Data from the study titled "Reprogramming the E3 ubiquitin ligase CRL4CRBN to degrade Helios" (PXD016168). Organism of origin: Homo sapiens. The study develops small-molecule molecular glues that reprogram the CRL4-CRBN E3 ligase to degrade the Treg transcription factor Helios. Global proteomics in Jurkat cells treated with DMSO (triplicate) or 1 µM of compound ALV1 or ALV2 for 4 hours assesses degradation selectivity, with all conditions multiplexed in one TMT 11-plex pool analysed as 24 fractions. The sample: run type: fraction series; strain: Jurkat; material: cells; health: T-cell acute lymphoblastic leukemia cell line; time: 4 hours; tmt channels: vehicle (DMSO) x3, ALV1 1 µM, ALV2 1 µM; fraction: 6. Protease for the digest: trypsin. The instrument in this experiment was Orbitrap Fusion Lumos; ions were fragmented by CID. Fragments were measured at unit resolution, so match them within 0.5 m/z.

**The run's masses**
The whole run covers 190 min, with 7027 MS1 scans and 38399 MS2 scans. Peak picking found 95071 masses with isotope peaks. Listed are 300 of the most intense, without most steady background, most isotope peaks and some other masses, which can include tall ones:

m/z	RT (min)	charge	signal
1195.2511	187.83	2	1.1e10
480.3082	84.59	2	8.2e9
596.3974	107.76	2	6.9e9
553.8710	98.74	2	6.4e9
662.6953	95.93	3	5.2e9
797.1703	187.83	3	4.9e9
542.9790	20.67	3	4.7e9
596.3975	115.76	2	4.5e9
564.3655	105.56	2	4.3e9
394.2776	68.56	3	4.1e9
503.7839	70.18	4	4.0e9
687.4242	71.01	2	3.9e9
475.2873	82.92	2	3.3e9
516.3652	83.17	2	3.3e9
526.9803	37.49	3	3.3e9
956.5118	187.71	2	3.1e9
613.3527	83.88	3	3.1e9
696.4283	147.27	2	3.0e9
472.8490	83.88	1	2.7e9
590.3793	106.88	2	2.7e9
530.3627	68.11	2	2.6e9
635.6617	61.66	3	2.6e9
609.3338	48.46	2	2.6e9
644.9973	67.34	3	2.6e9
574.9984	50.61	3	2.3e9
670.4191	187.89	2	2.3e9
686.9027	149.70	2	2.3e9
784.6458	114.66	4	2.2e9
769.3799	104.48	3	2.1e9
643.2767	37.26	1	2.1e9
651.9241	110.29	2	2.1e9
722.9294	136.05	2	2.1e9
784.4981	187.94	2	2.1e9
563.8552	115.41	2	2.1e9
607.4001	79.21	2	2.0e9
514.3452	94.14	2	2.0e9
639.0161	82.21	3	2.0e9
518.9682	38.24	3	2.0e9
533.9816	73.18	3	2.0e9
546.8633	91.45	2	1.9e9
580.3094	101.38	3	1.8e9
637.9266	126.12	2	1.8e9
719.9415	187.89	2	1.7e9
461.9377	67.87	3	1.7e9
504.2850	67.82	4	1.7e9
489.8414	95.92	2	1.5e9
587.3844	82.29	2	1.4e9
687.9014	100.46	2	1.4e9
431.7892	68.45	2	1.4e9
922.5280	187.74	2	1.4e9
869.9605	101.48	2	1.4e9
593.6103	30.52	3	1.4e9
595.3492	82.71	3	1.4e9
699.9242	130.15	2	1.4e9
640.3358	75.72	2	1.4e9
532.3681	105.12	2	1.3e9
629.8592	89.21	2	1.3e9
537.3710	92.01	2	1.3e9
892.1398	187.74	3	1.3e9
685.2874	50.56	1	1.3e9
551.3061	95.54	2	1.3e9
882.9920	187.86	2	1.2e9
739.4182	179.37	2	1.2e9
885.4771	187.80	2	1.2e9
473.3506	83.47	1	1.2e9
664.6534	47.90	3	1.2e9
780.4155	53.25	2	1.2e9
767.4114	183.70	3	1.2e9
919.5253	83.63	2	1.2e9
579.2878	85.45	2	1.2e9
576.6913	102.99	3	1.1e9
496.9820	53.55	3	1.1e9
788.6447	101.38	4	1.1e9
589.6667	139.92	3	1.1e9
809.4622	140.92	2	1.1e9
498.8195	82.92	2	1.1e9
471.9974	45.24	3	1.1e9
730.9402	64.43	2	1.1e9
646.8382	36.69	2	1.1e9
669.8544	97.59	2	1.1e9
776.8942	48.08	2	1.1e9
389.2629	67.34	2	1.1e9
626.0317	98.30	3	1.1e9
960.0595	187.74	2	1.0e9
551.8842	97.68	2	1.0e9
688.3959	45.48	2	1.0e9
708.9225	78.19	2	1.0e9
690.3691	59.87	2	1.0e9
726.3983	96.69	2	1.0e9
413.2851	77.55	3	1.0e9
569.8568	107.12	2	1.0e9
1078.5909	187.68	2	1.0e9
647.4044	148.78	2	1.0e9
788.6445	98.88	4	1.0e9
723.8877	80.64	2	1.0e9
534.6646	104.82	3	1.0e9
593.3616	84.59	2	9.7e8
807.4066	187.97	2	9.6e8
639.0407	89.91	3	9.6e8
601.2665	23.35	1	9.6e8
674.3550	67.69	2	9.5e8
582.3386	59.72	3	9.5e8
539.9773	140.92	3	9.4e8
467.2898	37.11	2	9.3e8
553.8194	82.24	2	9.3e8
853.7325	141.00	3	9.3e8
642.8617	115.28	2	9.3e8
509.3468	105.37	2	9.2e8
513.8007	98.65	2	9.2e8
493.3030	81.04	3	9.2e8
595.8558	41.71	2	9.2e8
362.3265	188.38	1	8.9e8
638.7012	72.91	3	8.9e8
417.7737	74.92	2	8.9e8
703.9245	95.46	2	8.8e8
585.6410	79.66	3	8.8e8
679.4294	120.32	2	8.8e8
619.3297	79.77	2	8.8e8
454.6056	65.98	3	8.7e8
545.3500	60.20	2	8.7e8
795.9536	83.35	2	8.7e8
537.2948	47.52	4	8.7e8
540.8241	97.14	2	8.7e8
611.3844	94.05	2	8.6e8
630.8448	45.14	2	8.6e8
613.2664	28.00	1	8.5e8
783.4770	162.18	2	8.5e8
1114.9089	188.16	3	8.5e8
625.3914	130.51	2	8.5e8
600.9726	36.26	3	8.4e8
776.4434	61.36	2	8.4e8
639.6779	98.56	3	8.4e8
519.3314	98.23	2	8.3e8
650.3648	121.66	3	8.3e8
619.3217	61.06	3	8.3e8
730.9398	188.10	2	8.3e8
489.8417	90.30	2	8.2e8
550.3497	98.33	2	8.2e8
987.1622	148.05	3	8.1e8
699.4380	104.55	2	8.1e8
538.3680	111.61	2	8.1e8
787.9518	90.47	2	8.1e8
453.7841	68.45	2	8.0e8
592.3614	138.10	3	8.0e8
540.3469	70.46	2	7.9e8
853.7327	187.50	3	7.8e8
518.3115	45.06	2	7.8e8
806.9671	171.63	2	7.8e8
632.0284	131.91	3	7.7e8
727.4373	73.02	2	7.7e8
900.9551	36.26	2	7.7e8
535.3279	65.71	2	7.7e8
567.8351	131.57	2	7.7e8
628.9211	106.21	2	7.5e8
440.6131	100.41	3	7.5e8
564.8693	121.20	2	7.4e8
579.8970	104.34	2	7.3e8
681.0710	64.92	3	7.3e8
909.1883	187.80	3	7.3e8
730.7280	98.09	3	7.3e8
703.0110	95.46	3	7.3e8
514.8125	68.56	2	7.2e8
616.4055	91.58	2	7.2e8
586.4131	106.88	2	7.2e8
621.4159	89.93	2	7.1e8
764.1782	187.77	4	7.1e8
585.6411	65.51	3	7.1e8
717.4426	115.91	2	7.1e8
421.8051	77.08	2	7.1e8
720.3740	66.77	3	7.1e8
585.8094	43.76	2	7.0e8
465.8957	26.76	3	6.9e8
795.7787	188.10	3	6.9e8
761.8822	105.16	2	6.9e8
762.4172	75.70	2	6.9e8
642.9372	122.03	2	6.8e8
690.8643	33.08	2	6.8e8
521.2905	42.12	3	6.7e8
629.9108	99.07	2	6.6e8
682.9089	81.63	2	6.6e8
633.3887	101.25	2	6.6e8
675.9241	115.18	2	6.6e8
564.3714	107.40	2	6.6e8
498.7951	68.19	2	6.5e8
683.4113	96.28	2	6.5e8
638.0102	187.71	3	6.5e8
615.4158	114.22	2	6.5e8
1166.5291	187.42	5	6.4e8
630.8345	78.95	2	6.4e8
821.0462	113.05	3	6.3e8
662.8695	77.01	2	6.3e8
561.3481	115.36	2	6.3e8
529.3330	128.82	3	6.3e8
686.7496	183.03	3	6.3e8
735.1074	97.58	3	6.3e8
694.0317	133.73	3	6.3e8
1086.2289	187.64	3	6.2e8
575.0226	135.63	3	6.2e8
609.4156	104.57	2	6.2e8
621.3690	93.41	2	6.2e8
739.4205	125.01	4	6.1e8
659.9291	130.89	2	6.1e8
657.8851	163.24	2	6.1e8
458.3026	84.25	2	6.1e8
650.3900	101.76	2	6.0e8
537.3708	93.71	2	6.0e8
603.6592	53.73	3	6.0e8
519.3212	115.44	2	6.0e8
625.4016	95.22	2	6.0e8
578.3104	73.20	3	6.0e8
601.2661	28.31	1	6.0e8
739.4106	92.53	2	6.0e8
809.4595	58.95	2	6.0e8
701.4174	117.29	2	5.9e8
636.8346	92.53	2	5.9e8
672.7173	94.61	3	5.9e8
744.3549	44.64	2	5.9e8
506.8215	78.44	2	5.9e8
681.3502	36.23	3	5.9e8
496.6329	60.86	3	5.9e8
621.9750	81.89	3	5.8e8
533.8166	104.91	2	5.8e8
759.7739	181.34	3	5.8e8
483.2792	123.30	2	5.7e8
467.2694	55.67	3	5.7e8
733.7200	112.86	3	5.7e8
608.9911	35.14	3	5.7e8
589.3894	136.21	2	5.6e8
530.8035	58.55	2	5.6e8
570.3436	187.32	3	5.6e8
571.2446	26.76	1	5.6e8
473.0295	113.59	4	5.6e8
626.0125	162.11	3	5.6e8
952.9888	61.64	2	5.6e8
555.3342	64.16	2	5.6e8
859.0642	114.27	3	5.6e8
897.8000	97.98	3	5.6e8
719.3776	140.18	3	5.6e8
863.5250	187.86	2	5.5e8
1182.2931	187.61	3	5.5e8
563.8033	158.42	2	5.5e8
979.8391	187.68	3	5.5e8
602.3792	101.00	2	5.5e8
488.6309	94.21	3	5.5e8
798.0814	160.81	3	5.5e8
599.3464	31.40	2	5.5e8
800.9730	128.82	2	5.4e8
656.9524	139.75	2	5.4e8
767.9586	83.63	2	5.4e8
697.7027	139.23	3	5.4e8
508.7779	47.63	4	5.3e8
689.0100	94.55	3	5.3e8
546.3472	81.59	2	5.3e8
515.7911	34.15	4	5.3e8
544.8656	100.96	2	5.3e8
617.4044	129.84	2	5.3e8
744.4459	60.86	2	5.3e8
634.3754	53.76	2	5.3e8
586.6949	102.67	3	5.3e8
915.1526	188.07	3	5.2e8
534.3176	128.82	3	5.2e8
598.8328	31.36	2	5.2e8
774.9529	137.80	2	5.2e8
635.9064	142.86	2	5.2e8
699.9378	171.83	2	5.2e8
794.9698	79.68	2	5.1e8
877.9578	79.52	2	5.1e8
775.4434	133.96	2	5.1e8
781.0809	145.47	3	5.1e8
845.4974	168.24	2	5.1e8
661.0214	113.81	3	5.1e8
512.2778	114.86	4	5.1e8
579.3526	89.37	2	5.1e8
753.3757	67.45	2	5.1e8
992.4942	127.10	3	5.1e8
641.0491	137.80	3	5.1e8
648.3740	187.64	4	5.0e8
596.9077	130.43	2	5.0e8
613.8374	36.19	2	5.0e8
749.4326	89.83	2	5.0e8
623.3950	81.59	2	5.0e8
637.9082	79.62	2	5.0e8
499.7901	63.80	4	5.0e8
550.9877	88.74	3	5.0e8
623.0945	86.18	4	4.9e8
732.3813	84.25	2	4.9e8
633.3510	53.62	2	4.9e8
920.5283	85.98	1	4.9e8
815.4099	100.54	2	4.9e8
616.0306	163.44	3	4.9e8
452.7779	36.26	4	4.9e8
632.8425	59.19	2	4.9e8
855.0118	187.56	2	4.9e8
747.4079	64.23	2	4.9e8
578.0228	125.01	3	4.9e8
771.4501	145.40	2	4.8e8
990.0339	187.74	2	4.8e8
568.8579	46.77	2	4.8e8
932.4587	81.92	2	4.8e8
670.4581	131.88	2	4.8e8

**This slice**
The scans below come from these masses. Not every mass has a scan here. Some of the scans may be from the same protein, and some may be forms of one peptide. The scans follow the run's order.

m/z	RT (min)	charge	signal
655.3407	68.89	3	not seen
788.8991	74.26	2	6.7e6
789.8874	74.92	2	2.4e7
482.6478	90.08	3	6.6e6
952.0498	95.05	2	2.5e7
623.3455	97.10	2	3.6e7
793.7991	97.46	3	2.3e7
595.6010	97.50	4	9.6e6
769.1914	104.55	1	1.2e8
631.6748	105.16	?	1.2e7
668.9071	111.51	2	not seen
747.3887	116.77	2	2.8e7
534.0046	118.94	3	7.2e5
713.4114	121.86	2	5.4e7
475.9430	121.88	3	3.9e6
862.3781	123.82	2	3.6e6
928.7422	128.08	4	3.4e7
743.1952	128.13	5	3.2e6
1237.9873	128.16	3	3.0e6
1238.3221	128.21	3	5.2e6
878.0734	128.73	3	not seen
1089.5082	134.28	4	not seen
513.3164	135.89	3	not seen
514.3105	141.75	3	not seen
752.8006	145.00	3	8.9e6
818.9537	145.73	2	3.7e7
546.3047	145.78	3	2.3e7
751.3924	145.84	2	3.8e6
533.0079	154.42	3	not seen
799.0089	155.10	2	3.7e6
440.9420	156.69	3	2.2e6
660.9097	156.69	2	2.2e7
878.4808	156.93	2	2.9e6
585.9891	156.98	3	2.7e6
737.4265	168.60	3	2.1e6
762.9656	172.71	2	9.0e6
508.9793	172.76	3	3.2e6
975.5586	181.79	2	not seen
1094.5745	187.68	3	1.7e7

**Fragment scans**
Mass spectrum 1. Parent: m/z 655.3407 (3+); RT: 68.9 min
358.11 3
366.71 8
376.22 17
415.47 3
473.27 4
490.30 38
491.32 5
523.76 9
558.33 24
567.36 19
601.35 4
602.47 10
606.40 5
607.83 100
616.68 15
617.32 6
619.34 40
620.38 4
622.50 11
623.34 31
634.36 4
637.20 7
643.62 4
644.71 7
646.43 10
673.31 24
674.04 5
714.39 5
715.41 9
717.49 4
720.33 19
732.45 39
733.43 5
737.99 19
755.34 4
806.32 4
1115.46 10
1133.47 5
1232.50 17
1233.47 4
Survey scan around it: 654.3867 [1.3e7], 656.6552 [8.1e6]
Peak annotations:
366.71,y4^2
376.22,y1
473.27,y2-17
490.30,y2
491.32,y2 iso1
523.76,b7^2
558.33,b8-18^2
567.36,b8^2
601.35,y3-18
607.83,b9-18^2
616.68,b9^2
619.34,y3
620.38,y3 iso1
623.34,y9^2
673.31,b10^2
714.39,y4-18
715.41,y4-17
720.33,b4
732.45,y4
733.43,y4 iso1
737.99,b11^2
1115.46,b8-18
1133.47,b8
1232.50,b9
1233.47,b9 iso1
Candidate peptides:
1. (tmt)-TEEMPNDSVLENK(tmt), probability 0.99
Source protein: Nuclear autoantigenic sperm protein (NASP, P49321)

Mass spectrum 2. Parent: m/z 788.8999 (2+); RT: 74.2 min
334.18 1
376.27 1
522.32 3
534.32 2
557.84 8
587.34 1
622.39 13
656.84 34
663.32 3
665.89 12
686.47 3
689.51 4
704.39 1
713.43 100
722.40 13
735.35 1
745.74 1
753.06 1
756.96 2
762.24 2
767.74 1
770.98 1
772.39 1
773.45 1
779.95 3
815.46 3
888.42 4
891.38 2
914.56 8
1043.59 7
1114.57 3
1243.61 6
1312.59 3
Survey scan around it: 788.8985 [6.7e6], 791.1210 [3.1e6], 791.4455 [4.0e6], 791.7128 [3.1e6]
Peak annotations:
334.18,y3
534.32,y5
587.34,b4
663.32,y6
686.47,b5
762.24,y7
779.95,precursor-18^2
815.46,b6
914.56,b7
1043.59,b8
1114.57,b9
1243.61,b10
1312.59,b11-18
Candidate peptides:
1. (tmt)-QGTAVEVEAESLD, probability 0.90
Source protein: Nuclear autoantigenic sperm protein (NASP, P49321)

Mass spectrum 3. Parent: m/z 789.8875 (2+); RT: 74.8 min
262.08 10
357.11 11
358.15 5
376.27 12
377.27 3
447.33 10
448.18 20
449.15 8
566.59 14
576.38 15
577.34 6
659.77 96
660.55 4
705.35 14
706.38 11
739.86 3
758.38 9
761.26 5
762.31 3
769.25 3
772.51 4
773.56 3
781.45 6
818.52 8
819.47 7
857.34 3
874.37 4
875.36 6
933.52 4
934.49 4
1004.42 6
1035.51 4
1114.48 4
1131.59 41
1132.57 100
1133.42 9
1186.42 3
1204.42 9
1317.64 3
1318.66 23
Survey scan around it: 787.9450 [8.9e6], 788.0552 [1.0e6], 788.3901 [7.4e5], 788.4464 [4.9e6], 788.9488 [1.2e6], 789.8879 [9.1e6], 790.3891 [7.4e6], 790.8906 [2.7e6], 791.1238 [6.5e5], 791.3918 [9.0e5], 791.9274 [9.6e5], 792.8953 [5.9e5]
Peak annotations:
262.08,b2
376.27,y1
377.27,y1 iso1
447.33,y2
448.18,b3
449.15,b3 iso1
566.59,y8^2
576.38,y3
577.34,y3 iso1
659.77,y9^2
705.35,y4
761.26,b6
818.52,y5
857.34,b7-17
874.37,b7
933.52,y6
1114.48,b9-18
1131.59,y8
1132.57,b9
1133.42,b9 iso1
1317.64,y9
Candidate peptides:
1. TC(cam)WPTDLEEAK(tmt), probability 0.99
Source protein: Exportin-5 (XPO5, Q9HAV4)

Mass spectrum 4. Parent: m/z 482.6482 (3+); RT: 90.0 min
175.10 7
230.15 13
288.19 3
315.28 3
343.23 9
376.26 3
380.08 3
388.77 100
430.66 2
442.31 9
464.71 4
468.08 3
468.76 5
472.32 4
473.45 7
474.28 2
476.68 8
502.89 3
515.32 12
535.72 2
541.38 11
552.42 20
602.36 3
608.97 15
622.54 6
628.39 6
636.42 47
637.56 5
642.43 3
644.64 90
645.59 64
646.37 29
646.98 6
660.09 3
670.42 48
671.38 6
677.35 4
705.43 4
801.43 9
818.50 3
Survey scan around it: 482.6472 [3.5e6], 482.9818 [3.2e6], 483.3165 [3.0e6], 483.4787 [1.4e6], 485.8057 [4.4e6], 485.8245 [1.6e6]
Peak annotations:
175.10,y1
315.28,a1
343.23,b1
388.77,y4^2
442.31,b2
502.89,y6^2
515.32,y2-17
541.38,b3
552.42,y7^2
628.39,y3-17
636.42,b7^2
670.42,b4
671.38,b4 iso1
801.43,b5
Candidate peptides:
1. (tmt)-IVVEMIK(tmt)R, probability 0.99
Source protein: Exportin-5 (XPO5, Q9HAV4)

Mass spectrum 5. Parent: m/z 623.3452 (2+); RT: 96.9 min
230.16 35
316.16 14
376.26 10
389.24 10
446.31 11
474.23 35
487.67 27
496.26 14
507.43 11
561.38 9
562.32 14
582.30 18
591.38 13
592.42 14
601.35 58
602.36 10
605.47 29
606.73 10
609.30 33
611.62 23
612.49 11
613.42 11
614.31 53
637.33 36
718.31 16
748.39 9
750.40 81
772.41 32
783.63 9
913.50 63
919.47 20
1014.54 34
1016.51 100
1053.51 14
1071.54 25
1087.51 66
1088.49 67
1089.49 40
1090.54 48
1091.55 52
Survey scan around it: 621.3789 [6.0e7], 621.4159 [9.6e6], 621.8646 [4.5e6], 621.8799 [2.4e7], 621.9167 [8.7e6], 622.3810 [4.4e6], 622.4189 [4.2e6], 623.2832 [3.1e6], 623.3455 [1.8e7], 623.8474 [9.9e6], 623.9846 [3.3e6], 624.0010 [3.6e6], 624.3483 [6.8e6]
Peak annotations:
316.16,y3-17
446.31,a2
474.23,b2
496.26,y4
591.38,y5-18
609.30,y5
614.31,precursor-18^2
637.33,b3
750.40,b4
772.41,y6
913.50,b5
919.47,y7
1014.54,b6
1053.51,b7-18
1071.54,b7
Candidate peptides:
1. (tmt)-PFYLYTGR, probability 0.99
Source protein: Tryptophan--tRNA ligase, cytoplasmic (WARS1, P23381)

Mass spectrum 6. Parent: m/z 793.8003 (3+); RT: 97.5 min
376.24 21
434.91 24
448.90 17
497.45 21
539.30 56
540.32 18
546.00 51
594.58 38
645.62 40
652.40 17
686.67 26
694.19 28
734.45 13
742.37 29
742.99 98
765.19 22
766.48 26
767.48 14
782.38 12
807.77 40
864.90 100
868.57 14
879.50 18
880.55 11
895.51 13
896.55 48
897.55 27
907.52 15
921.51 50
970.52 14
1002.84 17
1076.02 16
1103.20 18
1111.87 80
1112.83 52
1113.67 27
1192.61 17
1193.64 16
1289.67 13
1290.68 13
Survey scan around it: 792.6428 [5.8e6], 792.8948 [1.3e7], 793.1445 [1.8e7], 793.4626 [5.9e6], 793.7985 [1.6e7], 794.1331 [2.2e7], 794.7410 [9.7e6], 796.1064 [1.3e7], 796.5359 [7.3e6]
Peak annotations:
376.24,y1
448.90,b6^2
497.45,b7^2
539.30,y2
540.32,y2 iso1
546.00,b8^2
594.58,b9^2
645.62,y9^2
652.40,y3
686.67,b11^2
694.19,y10^2
742.37,y11^2
766.48,y4
767.48,y4 iso1
807.77,b13^2
864.90,b14^2
868.57,a6
879.50,b6-17
880.55,b6-17 iso1
895.51,y5
896.55,b6
897.55,b6 iso1
921.51,b15^2
1002.84,b16^2
1192.61,y8
1289.67,y9
1290.68,y9 iso1
Candidate peptides:
1. (tmt)-SVQRPVPPPPSLENIYK(tmt), probability 0.99
Source protein: Uracil-DNA glycosylase (UNG, P13051)

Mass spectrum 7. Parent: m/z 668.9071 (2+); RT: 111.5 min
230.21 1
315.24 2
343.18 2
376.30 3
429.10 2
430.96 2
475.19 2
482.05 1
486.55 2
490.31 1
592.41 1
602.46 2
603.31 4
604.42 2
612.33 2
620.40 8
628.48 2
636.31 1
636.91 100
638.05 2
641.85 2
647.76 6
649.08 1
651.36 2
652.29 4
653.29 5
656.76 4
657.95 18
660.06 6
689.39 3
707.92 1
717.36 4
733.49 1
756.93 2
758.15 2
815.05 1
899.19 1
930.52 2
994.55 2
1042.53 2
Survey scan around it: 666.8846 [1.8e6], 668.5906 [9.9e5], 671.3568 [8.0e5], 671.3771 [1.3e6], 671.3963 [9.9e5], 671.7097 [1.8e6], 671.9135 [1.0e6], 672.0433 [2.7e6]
Peak annotations:
343.18,b1
376.30,y1
603.31,y3-17
620.40,y3
660.06,precursor-18^2
689.39,a4
717.36,b4
Candidate peptides:
1. (tmt)-IM(ox)NLPFK(tmt), probability 0.90
Source protein: RNA-binding protein 12B (RBM12B, Q8IXT5)

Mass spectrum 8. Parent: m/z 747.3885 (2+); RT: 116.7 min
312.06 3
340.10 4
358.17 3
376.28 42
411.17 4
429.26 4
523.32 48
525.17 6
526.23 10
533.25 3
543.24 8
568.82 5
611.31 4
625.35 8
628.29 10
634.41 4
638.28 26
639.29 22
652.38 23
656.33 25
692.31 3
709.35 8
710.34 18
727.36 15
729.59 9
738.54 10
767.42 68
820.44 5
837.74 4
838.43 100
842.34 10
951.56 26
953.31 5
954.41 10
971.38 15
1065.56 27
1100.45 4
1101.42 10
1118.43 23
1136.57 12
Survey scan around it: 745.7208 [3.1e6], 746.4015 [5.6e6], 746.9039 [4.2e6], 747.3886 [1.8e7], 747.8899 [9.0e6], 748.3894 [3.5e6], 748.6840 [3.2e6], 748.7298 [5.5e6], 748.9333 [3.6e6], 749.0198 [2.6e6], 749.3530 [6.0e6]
Peak annotations:
340.10,b3-18
358.17,b3
376.28,y1
411.17,b4-18
429.26,b4
523.32,y2
525.17,b5-18
526.23,b5-17
533.25,y7^2
543.24,b5
568.82,y8^2
625.35,y9^2
628.29,a6
634.41,y3-18
638.28,b6-18
652.38,y3
656.33,b6
709.35,b7-18
710.34,b7-17
727.36,b7
738.54,precursor-18^2
767.42,y4
820.44,y5-18
838.43,y5
842.34,b8
951.56,y6
953.31,b9-18
954.41,b9-17
971.38,b9
1065.56,y7
1100.45,b10-18
1101.42,b10-17
1118.43,b10
1136.57,y8
Candidate peptides:
1. EDIANLADEFK(tmt), probability 0.99
Source protein: Aconitate hydratase, mitochondrial (ACO2, Q99798)

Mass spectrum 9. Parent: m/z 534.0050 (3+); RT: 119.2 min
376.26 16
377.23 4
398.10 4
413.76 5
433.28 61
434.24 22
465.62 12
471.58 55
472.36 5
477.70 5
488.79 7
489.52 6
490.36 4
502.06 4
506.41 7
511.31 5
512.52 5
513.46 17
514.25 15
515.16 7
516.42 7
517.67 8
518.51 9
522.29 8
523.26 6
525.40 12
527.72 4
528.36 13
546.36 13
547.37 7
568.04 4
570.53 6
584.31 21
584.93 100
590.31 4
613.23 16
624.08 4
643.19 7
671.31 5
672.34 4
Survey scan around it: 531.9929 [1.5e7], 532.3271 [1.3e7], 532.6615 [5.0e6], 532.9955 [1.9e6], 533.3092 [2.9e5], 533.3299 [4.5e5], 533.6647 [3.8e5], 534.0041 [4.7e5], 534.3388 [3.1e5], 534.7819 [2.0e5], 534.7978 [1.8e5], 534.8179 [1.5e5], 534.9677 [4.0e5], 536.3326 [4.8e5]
Peak annotations:
376.26,y1
377.23,y1 iso1
433.28,y2
434.24,y2 iso1
471.58,b6^2
546.36,y3
584.31,b8^2
613.23,b9^2
Candidate peptides:
1. (tmt)-HNTVIFILGK(tmt), probability 0.90
Source protein: Pseudouridylate synthase RPUSD2 (RPUSD2, Q8IZ73)

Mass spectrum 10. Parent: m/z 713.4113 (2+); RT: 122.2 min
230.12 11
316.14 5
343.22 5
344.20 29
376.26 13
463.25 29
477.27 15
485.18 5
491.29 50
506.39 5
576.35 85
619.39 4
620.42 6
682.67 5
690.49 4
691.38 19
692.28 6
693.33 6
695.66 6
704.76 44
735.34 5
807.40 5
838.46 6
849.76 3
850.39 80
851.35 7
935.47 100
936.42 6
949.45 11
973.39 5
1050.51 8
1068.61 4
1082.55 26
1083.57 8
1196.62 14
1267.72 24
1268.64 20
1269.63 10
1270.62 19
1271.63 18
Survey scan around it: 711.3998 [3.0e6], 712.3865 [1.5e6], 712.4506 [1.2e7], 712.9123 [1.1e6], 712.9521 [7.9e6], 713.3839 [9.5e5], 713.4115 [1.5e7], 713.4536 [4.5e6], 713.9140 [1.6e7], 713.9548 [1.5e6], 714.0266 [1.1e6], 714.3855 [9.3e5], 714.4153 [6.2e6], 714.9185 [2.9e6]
Peak annotations:
316.14,a1
344.20,b1
376.26,y1
463.25,a2
477.27,y2
491.29,b2
576.35,y3
691.38,y4
692.28,y4 iso1
704.76,precursor-18^2
735.34,b4
838.46,y5
850.39,b5
851.35,b5 iso1
935.47,y6
936.42,y6 iso1
949.45,b6
1050.51,b7
1082.55,y7
1083.57,y7 iso1
Candidate peptides:
1. (tmt)-NFPFDVTK(tmt), probability 0.99
Source protein: RNA-binding protein 12B (RBM12B, Q8IXT5)

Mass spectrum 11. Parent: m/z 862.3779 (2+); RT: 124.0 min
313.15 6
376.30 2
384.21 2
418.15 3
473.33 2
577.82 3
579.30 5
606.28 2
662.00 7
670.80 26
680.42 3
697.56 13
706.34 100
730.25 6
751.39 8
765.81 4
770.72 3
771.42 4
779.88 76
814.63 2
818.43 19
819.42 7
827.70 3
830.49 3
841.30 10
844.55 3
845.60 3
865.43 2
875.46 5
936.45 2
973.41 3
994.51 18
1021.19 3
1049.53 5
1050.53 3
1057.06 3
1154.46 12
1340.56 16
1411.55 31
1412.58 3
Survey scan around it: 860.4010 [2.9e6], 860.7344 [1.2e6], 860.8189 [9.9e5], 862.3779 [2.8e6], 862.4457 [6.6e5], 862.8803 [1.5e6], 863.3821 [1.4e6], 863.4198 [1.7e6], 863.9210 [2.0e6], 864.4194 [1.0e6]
Peak annotations:
313.15,y2
384.21,y3
579.30,b3
680.42,b4
730.25,y6
751.39,b5
841.30,y7-18
865.43,b6
973.41,y8
994.51,b7
1154.46,b8
1340.56,b10
1411.55,b11
1412.58,b11 iso1
Candidate peptides:
1. (tmt)-YGETANEC(cam)GEAFF, probability 0.99
Source protein: Nuclear autoantigenic sperm protein (NASP, P49321)

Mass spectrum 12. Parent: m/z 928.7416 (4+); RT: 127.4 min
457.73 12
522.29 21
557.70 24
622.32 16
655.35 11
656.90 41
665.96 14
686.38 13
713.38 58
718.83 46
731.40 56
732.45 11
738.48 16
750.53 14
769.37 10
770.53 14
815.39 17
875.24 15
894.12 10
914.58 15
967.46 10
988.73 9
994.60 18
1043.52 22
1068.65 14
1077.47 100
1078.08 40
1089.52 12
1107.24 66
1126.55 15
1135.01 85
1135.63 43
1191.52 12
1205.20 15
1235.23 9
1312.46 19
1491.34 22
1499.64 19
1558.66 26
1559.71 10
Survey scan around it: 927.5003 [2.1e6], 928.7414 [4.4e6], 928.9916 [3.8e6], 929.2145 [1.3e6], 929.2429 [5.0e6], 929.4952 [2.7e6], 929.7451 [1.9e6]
Relative to scan 2, this peptide measures about 2135.15 Da heavier. Recurring here: that scan's b5, b6, b7 and b8.
Peak annotations:
457.73,b7^2
522.29,b8^2
622.32,b10^2
665.96,b11^2
686.38,b5
718.83,y16^3
731.40,y4
732.45,y4 iso1
750.53,y12^2
815.39,b6
914.58,b7
1043.52,b8
1068.65,y16-18^2
1077.47,y16^2
1089.52,y8
1107.24,b17^2
1126.55,y17-17^2 or y17-18^2
1135.01,y17^2
1191.52,y18^2
1205.20,b19^2
1235.23,y19^2
1312.46,b21^2
1491.34,b25^2
1499.64,y12
1558.66,b13
1559.71,b13 iso1
Candidate peptides:
1. (tmt)-QGTAVEVEAESLDPTVK(tmt)PVDVGGDEPEEK(tmt), probability 0.90
Source protein: Nuclear autoantigenic sperm protein (NASP, P49321)

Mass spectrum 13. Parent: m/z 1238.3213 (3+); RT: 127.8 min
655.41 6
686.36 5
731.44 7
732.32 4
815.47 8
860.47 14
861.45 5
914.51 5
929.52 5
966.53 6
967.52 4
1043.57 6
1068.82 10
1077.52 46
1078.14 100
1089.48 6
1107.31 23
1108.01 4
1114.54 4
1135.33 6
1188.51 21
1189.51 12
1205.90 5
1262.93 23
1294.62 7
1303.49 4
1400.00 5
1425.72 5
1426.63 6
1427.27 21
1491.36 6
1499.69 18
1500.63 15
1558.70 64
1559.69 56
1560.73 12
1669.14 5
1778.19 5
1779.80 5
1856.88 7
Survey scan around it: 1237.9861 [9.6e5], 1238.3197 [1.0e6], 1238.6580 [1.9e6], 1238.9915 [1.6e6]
Peak annotations:
686.36,b5
731.44,y4
732.32,y4 iso1
815.47,b6
860.47,y5
861.45,y5 iso1
914.51,b7
966.53,y23^3
1043.57,b8
1068.82,y16-18^2
1077.52,y16^2
1089.48,y8
1107.31,b17^2
1114.54,b9
1135.33,y17^2
1188.51,y9
1189.51,y9 iso1
1262.93,b20^2
1303.49,y10
1425.72,b12-18
1491.36,b25^2
1499.69,y12
1500.63,y12 iso1
1558.70,b13
1559.69,b13 iso1
1856.88,y13
Candidate peptides:
1. (tmt)-QGTAVEVEAESLDPTVK(tmt)PVDVGGDEPEEK(tmt) picked at isotope +1, probability 0.99
Source protein: Nuclear autoantigenic sperm protein (NASP, P49321)

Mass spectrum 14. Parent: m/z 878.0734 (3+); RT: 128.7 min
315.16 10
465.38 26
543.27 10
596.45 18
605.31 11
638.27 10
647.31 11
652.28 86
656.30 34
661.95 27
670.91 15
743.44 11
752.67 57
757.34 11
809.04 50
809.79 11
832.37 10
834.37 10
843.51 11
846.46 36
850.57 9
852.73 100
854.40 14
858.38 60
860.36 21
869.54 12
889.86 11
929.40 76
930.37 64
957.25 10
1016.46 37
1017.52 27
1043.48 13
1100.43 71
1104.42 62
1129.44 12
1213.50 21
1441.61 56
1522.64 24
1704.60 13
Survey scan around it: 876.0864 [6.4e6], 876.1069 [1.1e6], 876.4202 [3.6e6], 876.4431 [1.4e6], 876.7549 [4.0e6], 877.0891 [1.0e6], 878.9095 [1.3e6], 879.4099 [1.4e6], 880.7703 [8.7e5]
Peak annotations:
465.38,y8^2
605.31,b9^2
638.27,y11-17^2 or y11-18^2
647.31,y5-17 or y11^2
661.95,b10-18^2
670.91,b10^2
743.44,b11-18^2
752.67,b11^2
809.04,b12^2
832.37,y7
843.51,b13-18^2
852.73,b13^2
860.36,a6
929.40,y8
1016.46,y9
1017.52,y9 iso1
Candidate peptides:
1. (tmt)-QADSC(cam)PYGTMYLSPPADTSWR, probability 0.90
Source protein: CREB-regulated transcription coactivator 1 (CRTC1, Q6UUV9)

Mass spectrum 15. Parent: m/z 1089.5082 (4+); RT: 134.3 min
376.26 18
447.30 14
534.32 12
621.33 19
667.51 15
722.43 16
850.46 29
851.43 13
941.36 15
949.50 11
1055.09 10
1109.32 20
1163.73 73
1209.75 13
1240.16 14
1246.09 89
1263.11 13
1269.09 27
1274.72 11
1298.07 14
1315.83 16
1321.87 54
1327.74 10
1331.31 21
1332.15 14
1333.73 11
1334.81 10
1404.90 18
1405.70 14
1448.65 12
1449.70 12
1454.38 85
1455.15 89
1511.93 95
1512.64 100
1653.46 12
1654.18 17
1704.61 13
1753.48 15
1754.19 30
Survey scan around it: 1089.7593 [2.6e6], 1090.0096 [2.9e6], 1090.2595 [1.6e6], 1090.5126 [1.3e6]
Peak annotations:
376.26,y1
447.30,y2
534.32,y3
621.33,y4
667.51,y10^2
722.43,y5
850.46,y6
851.43,y6 iso1
941.36,b7
949.50,y7
1269.09,y21-18^2
1331.31,b24^2
1333.73,y10
1334.81,y10 iso1
1404.90,b25^2
1448.65,y11
1449.70,y11 iso1
1454.38,b26^2
1511.93,b27^2
1653.46,b29^2
1753.48,b31^2
Candidate peptides:
1. (tmt)-ADC(cam)PPGNPAPTSN(deam)HGPDATEAEEDFVDPWTVQTSSAK(tmt), probability 0.60
Source protein: Tryptophan--tRNA ligase, cytoplasmic (WARS1, P23381), if the peptide is right

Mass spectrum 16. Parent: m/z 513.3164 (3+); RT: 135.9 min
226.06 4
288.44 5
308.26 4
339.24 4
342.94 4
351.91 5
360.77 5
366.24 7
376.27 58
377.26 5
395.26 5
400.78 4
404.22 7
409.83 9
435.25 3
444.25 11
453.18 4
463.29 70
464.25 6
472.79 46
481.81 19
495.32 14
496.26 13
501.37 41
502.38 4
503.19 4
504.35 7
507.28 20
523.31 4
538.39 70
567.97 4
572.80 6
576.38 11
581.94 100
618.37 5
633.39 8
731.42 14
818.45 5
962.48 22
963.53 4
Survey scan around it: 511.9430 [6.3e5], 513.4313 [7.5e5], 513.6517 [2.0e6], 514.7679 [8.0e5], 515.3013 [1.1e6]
Peak annotations:
360.77,y5^2
376.27,y1
377.26,y1 iso1
395.26,y6-18^2
400.78,b5-18^2
404.22,y6^2
409.83,b5^2
444.25,b6-18^2
463.29,y2
464.25,y2 iso1
472.79,b7-18^2
481.81,b7^2
507.28,precursor-18^3
538.39,b8^2
572.80,b9-18^2
576.38,y3
581.94,b9^2
618.37,b3
633.39,y4
731.42,b4
818.45,b5
962.48,b7
963.53,b7 iso1
Candidate peptides:
1. (tmt)-LQFISSGLSK(tmt), probability 0.99
Source protein: Aconitate hydratase, mitochondrial (ACO2, Q99798)

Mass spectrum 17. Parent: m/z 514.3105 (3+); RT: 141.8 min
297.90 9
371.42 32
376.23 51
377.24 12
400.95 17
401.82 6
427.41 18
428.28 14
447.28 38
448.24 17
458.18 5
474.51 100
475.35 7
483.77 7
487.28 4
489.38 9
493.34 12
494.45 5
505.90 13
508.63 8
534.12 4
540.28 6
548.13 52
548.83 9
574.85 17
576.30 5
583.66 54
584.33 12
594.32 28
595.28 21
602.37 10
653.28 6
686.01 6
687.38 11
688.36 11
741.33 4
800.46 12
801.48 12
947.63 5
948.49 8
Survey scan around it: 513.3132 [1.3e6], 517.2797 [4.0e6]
Peak annotations:
297.90,y3^2
371.42,y4^2
376.23,y1
377.24,y1 iso1
400.95,b6^2
447.28,y2
474.51,b7^2
505.90,y7^2
540.28,y8-18^2
548.13,b8^2
576.30,y3-18
583.66,b9^2
594.32,y3
687.38,b5
741.33,y4
800.46,b6
947.63,b7
Candidate peptides:
1. (tmt)-LTSGVLM(ox)FAK(tmt), probability 0.99
Source protein: Pseudouridylate synthase RPUSD2 (RPUSD2, Q8IZ73)

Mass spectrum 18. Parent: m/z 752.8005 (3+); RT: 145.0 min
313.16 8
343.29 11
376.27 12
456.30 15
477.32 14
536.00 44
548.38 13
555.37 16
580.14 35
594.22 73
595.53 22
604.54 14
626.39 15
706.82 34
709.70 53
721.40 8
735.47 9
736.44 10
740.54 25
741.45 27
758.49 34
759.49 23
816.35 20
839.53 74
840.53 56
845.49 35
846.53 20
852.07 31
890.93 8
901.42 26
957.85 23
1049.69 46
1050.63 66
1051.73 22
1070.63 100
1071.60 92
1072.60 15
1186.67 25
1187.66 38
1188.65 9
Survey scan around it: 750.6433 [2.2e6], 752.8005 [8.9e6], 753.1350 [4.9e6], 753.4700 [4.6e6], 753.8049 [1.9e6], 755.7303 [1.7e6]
Peak annotations:
343.29,b1
376.27,y1
456.30,b2
477.32,y2
536.00,y8^2
548.38,y3
555.37,b3
594.22,b10^2
604.54,y9^2
626.39,b4
706.82,b12^2
709.70,y11^2
740.54,b6
758.49,y5
816.35,y14^2
839.53,b7
845.49,y6
846.53,y6 iso1
890.93,b16^2
901.42,y16^2
957.85,y17^2
1049.69,b9
1070.63,y8
1186.67,b10
Candidate peptides:
1. (tmt)-LLVAGGVPLHPQSPLATK(tmt), probability 0.99
Source protein: Histone deacetylase 9 (HDAC9, Q9UKV0)

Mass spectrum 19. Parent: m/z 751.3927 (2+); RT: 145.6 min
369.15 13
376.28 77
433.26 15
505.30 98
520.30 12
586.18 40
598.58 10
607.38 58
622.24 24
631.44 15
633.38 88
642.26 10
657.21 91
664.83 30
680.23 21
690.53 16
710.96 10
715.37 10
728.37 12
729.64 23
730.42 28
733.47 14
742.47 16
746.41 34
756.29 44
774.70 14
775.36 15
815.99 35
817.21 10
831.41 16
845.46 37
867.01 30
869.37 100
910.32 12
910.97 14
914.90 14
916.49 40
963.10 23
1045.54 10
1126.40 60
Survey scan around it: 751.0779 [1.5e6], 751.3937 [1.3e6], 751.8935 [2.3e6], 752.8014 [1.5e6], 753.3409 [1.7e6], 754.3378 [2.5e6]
Peak annotations:
376.28,y1
505.30,y2
586.18,b5
607.38,y9^2
633.38,y3
657.21,b6
664.83,y10^2
728.37,y4-18
742.47,precursor-18^2
746.41,y4
756.29,b7
845.46,y5
869.37,b8
916.49,y6
1045.54,y7
1126.40,b10
Candidate peptides:
1. (ac)-MDPAEAVLQEK(tmt), probability 0.99
Source protein: F-box/WD repeat-containing protein 1A (BTRC, Q9Y297)

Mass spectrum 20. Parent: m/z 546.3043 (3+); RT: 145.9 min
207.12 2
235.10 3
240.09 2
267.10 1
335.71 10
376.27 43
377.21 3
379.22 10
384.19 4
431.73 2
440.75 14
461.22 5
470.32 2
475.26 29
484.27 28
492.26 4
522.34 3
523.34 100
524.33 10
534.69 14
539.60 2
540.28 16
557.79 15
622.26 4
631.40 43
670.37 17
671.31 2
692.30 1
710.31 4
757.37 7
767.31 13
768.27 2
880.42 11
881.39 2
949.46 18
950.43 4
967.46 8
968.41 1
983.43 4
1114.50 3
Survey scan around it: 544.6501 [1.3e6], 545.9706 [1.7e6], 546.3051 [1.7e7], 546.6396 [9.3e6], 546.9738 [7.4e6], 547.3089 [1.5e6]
Peak annotations:
335.71,y3^2
376.27,y1
377.21,y1 iso1
379.22,y4^2
384.19,b5^2
440.75,b6^2
475.26,b7-18^2
484.27,b7^2
523.34,y2
524.33,y2 iso1
540.28,precursor-18^3
557.79,b8^2
622.26,b9-18^2
631.40,b9^2
670.37,y3
671.31,y3 iso1
710.31,b4
757.37,y4
767.31,b5
768.27,b5 iso1
880.42,b6
881.39,b6 iso1
949.46,b7-18
950.43,b7-18 iso1
967.46,b7
968.41,b7 iso1
1114.50,b8
Candidate peptides:
1. (tmt)-ETSYGLSFFK(tmt), probability 0.99
Source protein: Sorting and assembly machinery component 50 homolog (SAMM50, Q9Y512)

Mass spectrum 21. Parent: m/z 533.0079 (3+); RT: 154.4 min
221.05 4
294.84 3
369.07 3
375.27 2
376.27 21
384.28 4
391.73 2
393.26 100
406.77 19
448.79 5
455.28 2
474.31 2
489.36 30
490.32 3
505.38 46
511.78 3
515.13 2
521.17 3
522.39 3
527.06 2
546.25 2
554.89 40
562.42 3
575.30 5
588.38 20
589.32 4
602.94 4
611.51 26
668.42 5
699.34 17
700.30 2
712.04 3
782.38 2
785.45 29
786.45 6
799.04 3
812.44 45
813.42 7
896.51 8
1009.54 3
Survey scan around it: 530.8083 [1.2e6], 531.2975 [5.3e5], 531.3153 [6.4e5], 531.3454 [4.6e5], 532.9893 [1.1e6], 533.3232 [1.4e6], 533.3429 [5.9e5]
Peak annotations:
294.84,y3^2
376.27,y1
391.73,b5^2
448.79,b6^2
489.36,y2
490.32,y2 iso1
505.38,b7^2
522.39,y7^2
554.89,b8^2
588.38,y3
589.32,y3 iso1
611.51,b9^2
782.38,b5
896.51,b6
1009.54,b7
Candidate peptides:
1. (tmt)-PVQDLNIVLK(tmt), probability 0.90
Source protein: Pseudouridylate synthase RPUSD2 (RPUSD2, Q8IZ73)

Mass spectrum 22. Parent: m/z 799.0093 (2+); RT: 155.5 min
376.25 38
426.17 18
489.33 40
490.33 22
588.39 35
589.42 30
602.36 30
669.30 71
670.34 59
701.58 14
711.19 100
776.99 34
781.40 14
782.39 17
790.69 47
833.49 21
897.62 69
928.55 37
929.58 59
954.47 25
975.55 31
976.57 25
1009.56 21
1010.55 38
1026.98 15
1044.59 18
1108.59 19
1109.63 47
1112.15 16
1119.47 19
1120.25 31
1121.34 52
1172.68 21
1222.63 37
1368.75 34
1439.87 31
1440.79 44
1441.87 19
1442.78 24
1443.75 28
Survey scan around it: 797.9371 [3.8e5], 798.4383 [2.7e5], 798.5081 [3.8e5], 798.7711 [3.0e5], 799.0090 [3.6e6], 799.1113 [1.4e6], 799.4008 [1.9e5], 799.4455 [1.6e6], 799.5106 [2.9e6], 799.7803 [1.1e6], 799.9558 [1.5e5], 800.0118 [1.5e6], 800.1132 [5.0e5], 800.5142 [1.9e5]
The same neutral mass as scan 21, in a different charge state. The peaks in common include scan 21's b5, b7, y1, y2 and y3.
Peak annotations:
376.25,y1
426.17,b2
489.33,y2
588.39,y3
669.30,b4
701.58,y4
782.39,b5
928.55,y6
1009.56,b7
1108.59,b8
Candidate peptides:
1. (tmt)-PVQDLNIVLK(tmt), probability 0.99
Source protein: Pseudouridylate synthase RPUSD2 (RPUSD2, Q8IZ73)

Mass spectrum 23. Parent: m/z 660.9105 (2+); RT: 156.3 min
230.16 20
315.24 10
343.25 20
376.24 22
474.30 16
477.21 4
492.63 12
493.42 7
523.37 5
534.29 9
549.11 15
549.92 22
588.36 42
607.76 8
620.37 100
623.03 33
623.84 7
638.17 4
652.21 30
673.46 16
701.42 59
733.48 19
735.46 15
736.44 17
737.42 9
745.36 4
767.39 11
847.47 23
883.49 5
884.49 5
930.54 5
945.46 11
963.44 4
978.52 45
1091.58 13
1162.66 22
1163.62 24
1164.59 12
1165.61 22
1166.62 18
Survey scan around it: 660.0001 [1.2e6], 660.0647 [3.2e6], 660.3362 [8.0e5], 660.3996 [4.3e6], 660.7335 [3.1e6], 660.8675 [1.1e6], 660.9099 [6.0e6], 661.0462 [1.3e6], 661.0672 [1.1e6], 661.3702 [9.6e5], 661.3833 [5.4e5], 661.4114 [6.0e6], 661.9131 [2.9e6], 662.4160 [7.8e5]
Compared with scan 7, this peptide measures about 15.99 Da lighter. Recurring here: scan 7's b1, y1 and y3. Shifted by that mass: that scan's b4 to 701.42.
Peak annotations:
315.24,a1
343.25,b1
376.24,y1
474.30,b2
523.37,y2
588.36,b3
620.37,y3
652.21,precursor-18^2
673.46,a4
701.42,b4
733.48,y4
847.47,y5
945.46,b6
978.52,y6
Candidate peptides:
1. (tmt)-IMNLPFK(tmt), probability 0.99
Source protein: RNA-binding protein 12B (RBM12B, Q8IXT5)

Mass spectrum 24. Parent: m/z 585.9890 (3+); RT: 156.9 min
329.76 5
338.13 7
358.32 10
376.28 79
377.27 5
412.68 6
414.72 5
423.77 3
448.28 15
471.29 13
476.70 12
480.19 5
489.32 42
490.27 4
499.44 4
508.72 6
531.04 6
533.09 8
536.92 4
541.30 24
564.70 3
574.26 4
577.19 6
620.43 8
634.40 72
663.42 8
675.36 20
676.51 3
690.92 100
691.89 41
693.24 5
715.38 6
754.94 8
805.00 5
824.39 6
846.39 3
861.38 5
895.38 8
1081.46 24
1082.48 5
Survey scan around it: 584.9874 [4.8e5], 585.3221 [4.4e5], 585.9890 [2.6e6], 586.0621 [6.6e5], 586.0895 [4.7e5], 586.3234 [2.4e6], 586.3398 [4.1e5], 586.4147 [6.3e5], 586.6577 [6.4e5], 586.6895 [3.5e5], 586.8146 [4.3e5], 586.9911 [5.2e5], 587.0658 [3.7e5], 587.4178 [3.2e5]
Peak annotations:
358.32,y1-18
376.28,y1
377.27,y1 iso1
412.68,b5^2
448.28,b6^2
471.29,y2-18
476.70,b7^2
489.32,y2
490.27,y2 iso1
541.30,b8^2
634.40,b9^2
675.36,y3
676.51,y3 iso1
690.92,b10^2
693.24,b4
824.39,b5
861.38,y5
895.38,b6
1081.46,b8
1082.48,b8 iso1
Candidate peptides:
1. (tmt)-TSFQMAGEWLK(tmt), probability 0.99
Source protein: Exportin-5 (XPO5, Q9HAV4)

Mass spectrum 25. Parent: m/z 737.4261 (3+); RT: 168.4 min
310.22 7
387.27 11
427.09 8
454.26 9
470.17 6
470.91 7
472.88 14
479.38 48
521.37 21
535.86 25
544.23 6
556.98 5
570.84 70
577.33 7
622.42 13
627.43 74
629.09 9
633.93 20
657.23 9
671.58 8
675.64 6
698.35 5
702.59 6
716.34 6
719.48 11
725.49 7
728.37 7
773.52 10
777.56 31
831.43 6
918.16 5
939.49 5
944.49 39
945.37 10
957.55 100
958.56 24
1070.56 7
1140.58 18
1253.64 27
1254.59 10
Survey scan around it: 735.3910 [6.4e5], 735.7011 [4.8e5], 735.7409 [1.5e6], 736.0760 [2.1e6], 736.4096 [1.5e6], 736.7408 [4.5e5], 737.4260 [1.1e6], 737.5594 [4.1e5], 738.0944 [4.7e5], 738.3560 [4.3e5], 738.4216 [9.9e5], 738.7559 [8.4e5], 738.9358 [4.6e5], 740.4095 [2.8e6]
Peak annotations:
387.27,y5^2
472.88,b6^2
479.38,y7^2
521.37,b7^2
535.86,y8^2
544.23,a3
570.84,b8^2
577.33,y3
627.43,b9^2
633.93,y10^2
671.58,b4
719.48,b11^2
773.52,y5
831.43,b5
918.16,b15^2
939.49,y7-18
944.49,b6
945.37,b6 iso1
957.55,y7
958.56,y7 iso1
1070.56,y8
1140.58,b8
1253.64,b9
1254.59,b9 iso1
Candidate peptides:
1. (tmt)-DQVVC(cam)LPVLPSPVNSK(tmt), probability 0.99
Source protein: Volume-regulated anion channel subunit LRRC8D (LRRC8D, Q7L1W4)

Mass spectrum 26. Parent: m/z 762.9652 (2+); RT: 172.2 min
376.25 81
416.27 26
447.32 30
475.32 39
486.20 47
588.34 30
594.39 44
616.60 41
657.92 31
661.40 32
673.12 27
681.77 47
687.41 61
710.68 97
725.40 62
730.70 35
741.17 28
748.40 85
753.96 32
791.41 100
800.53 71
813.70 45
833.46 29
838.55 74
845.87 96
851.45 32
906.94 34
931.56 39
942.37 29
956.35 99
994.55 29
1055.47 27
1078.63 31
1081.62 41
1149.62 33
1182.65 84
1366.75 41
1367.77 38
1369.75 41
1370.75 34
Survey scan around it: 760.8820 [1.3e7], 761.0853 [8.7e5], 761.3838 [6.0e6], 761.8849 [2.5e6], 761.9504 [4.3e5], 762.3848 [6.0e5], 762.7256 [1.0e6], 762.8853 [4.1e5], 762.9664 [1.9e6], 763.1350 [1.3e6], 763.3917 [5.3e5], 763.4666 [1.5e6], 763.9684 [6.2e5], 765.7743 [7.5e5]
Against scan 17, the neutral mass is about 15.99 Da lighter. Shared peaks include scan 17's b5, b6, y1, y2 and y3. Shifted by that mass: that scan's b7 to 931.56, y4 to 725.40.
Peak annotations:
376.25,y1
416.27,a2
447.32,y2
588.34,b4
594.39,y3
687.41,b5
725.40,y4
753.96,precursor-18^2
800.53,b6
838.55,y5
931.56,b7
994.55,y7
1078.63,b8
1081.62,y8
1149.62,b9
1182.65,y9
Candidate peptides:
1. (tmt)-LTSGVLMFAK(tmt), probability 0.99
Source protein: Pseudouridylate synthase RPUSD2 (RPUSD2, Q8IZ73)

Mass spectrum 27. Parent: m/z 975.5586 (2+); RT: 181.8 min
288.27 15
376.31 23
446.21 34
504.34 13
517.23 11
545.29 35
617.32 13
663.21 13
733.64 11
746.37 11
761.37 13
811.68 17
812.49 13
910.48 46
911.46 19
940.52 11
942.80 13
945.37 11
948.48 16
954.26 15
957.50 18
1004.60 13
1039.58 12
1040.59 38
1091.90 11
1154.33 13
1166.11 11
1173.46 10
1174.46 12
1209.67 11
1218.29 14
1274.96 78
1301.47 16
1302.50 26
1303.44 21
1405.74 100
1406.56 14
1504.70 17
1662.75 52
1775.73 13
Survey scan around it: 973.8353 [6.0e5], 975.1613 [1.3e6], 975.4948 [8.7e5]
Peak annotations:
288.27,y2
446.21,b2
517.23,a3
545.29,b3
910.48,y8
911.46,b7
1039.58,y9
1040.59,b8
1209.67,y11
1405.74,y13
1406.56,y13 iso1
1504.70,y14
1662.75,b14
Candidate peptides:
1. (tmt)-SEVPVGLEPISPLDLR, probability 0.90
Source protein: Histone deacetylase 9 (HDAC9, Q9UKV0)

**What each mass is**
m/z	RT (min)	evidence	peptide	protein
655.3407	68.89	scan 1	(tmt)-TEEMPNDSVLENK(tmt)	NASP
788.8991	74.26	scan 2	(tmt)-QGTAVEVEAESLD	NASP
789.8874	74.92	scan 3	TC(cam)WPTDLEEAK(tmt)	XPO5
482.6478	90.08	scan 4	(tmt)-IVVEMIK(tmt)R	XPO5
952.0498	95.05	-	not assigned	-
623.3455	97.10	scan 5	(tmt)-PFYLYTGR	WARS1
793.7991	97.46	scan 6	(tmt)-SVQRPVPPPPSLENIYK(tmt)	UNG
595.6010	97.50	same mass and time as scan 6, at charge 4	(tmt)-SVQRPVPPPPSLENIYK(tmt)	UNG
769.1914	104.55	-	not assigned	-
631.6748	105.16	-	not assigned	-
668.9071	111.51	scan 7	(tmt)-IM(ox)NLPFK(tmt)	RBM12B
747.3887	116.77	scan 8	EDIANLADEFK(tmt)	ACO2
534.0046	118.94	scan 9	(tmt)-HNTVIFILGK(tmt)	RPUSD2
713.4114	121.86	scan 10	(tmt)-NFPFDVTK(tmt)	RBM12B
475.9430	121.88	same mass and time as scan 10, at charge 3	(tmt)-NFPFDVTK(tmt)	RBM12B
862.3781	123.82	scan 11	(tmt)-YGETANEC(cam)GEAFF	NASP
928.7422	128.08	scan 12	(tmt)-QGTAVEVEAESLDPTVK(tmt)PVDVGGDEPEEK(tmt)	NASP
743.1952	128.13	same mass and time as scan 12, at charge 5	(tmt)-QGTAVEVEAESLDPTVK(tmt)PVDVGGDEPEEK(tmt)	NASP
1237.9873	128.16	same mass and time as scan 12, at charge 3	(tmt)-QGTAVEVEAESLDPTVK(tmt)PVDVGGDEPEEK(tmt)	NASP
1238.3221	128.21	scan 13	(tmt)-QGTAVEVEAESLDPTVK(tmt)PVDVGGDEPEEK(tmt) picked at isotope +1	NASP
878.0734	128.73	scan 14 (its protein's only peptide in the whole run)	(tmt)-QADSC(cam)PYGTMYLSPPADTSWR	CRTC1 (rests on one peptide)
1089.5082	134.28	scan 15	(tmt)-ADC(cam)PPGNPAPTSN(deam)HGPDATEAEEDFVDPWTVQTSSAK(tmt) (uncertain)	WARS1, if the peptide is right
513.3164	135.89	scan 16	(tmt)-LQFISSGLSK(tmt)	ACO2
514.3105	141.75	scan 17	(tmt)-LTSGVLM(ox)FAK(tmt)	RPUSD2
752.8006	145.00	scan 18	(tmt)-LLVAGGVPLHPQSPLATK(tmt)	HDAC9
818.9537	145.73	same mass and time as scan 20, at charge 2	(tmt)-ETSYGLSFFK(tmt)	SAMM50
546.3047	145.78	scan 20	(tmt)-ETSYGLSFFK(tmt)	SAMM50
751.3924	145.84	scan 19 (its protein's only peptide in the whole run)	(ac)-MDPAEAVLQEK(tmt)	BTRC (rests on one peptide)
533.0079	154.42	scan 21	(tmt)-PVQDLNIVLK(tmt)	RPUSD2
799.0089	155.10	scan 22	(tmt)-PVQDLNIVLK(tmt)	RPUSD2
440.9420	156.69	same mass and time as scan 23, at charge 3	(tmt)-IMNLPFK(tmt)	RBM12B
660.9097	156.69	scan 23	(tmt)-IMNLPFK(tmt)	RBM12B
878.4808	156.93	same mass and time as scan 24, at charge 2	(tmt)-TSFQMAGEWLK(tmt)	XPO5
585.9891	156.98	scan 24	(tmt)-TSFQMAGEWLK(tmt)	XPO5
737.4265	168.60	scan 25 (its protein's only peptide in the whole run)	(tmt)-DQVVC(cam)LPVLPSPVNSK(tmt)	LRRC8D (rests on one peptide)
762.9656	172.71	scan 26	(tmt)-LTSGVLMFAK(tmt)	RPUSD2
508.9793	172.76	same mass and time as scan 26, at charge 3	(tmt)-LTSGVLMFAK(tmt)	RPUSD2
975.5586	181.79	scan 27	(tmt)-SEVPVGLEPISPLDLR	HDAC9
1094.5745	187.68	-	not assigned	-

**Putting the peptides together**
- Scans 1, 2, 11, 12 and 13: 4 peptides of Nuclear autoantigenic sperm protein (NASP, P49321). These scans cover residues 77-89, 289-317 and 490-502 of its 788 residues.
- Scans 3, 4 and 24: 3 peptides of Exportin-5 (XPO5, Q9HAV4). These scans cover residues 119-126, 457-467 and 735-745 of its 1204 residues.
- Scans 7, 10 and 23: 2 peptides of RNA-binding protein 12B (RBM12B, Q8IXT5). These scans cover residues 406-413 and 929-935 of its 1001 residues.
- Scans 8 and 16: 2 peptides of Aconitate hydratase, mitochondrial (ACO2, Q99798). These scans cover residues 108-117 and 313-323 of its 780 residues.
- Scans 9, 17, 21, 22 and 26: 3 peptides of Pseudouridylate synthase RPUSD2 (RPUSD2, Q8IZ73). These scans cover residues 193-202, 251-260 and 276-285 of its 545 residues.
- Scans 18 and 27: 2 peptides of Histone deacetylase 9 (HDAC9, Q9UKV0). These scans cover residues 12-27 and 410-427 of its 1011 residues.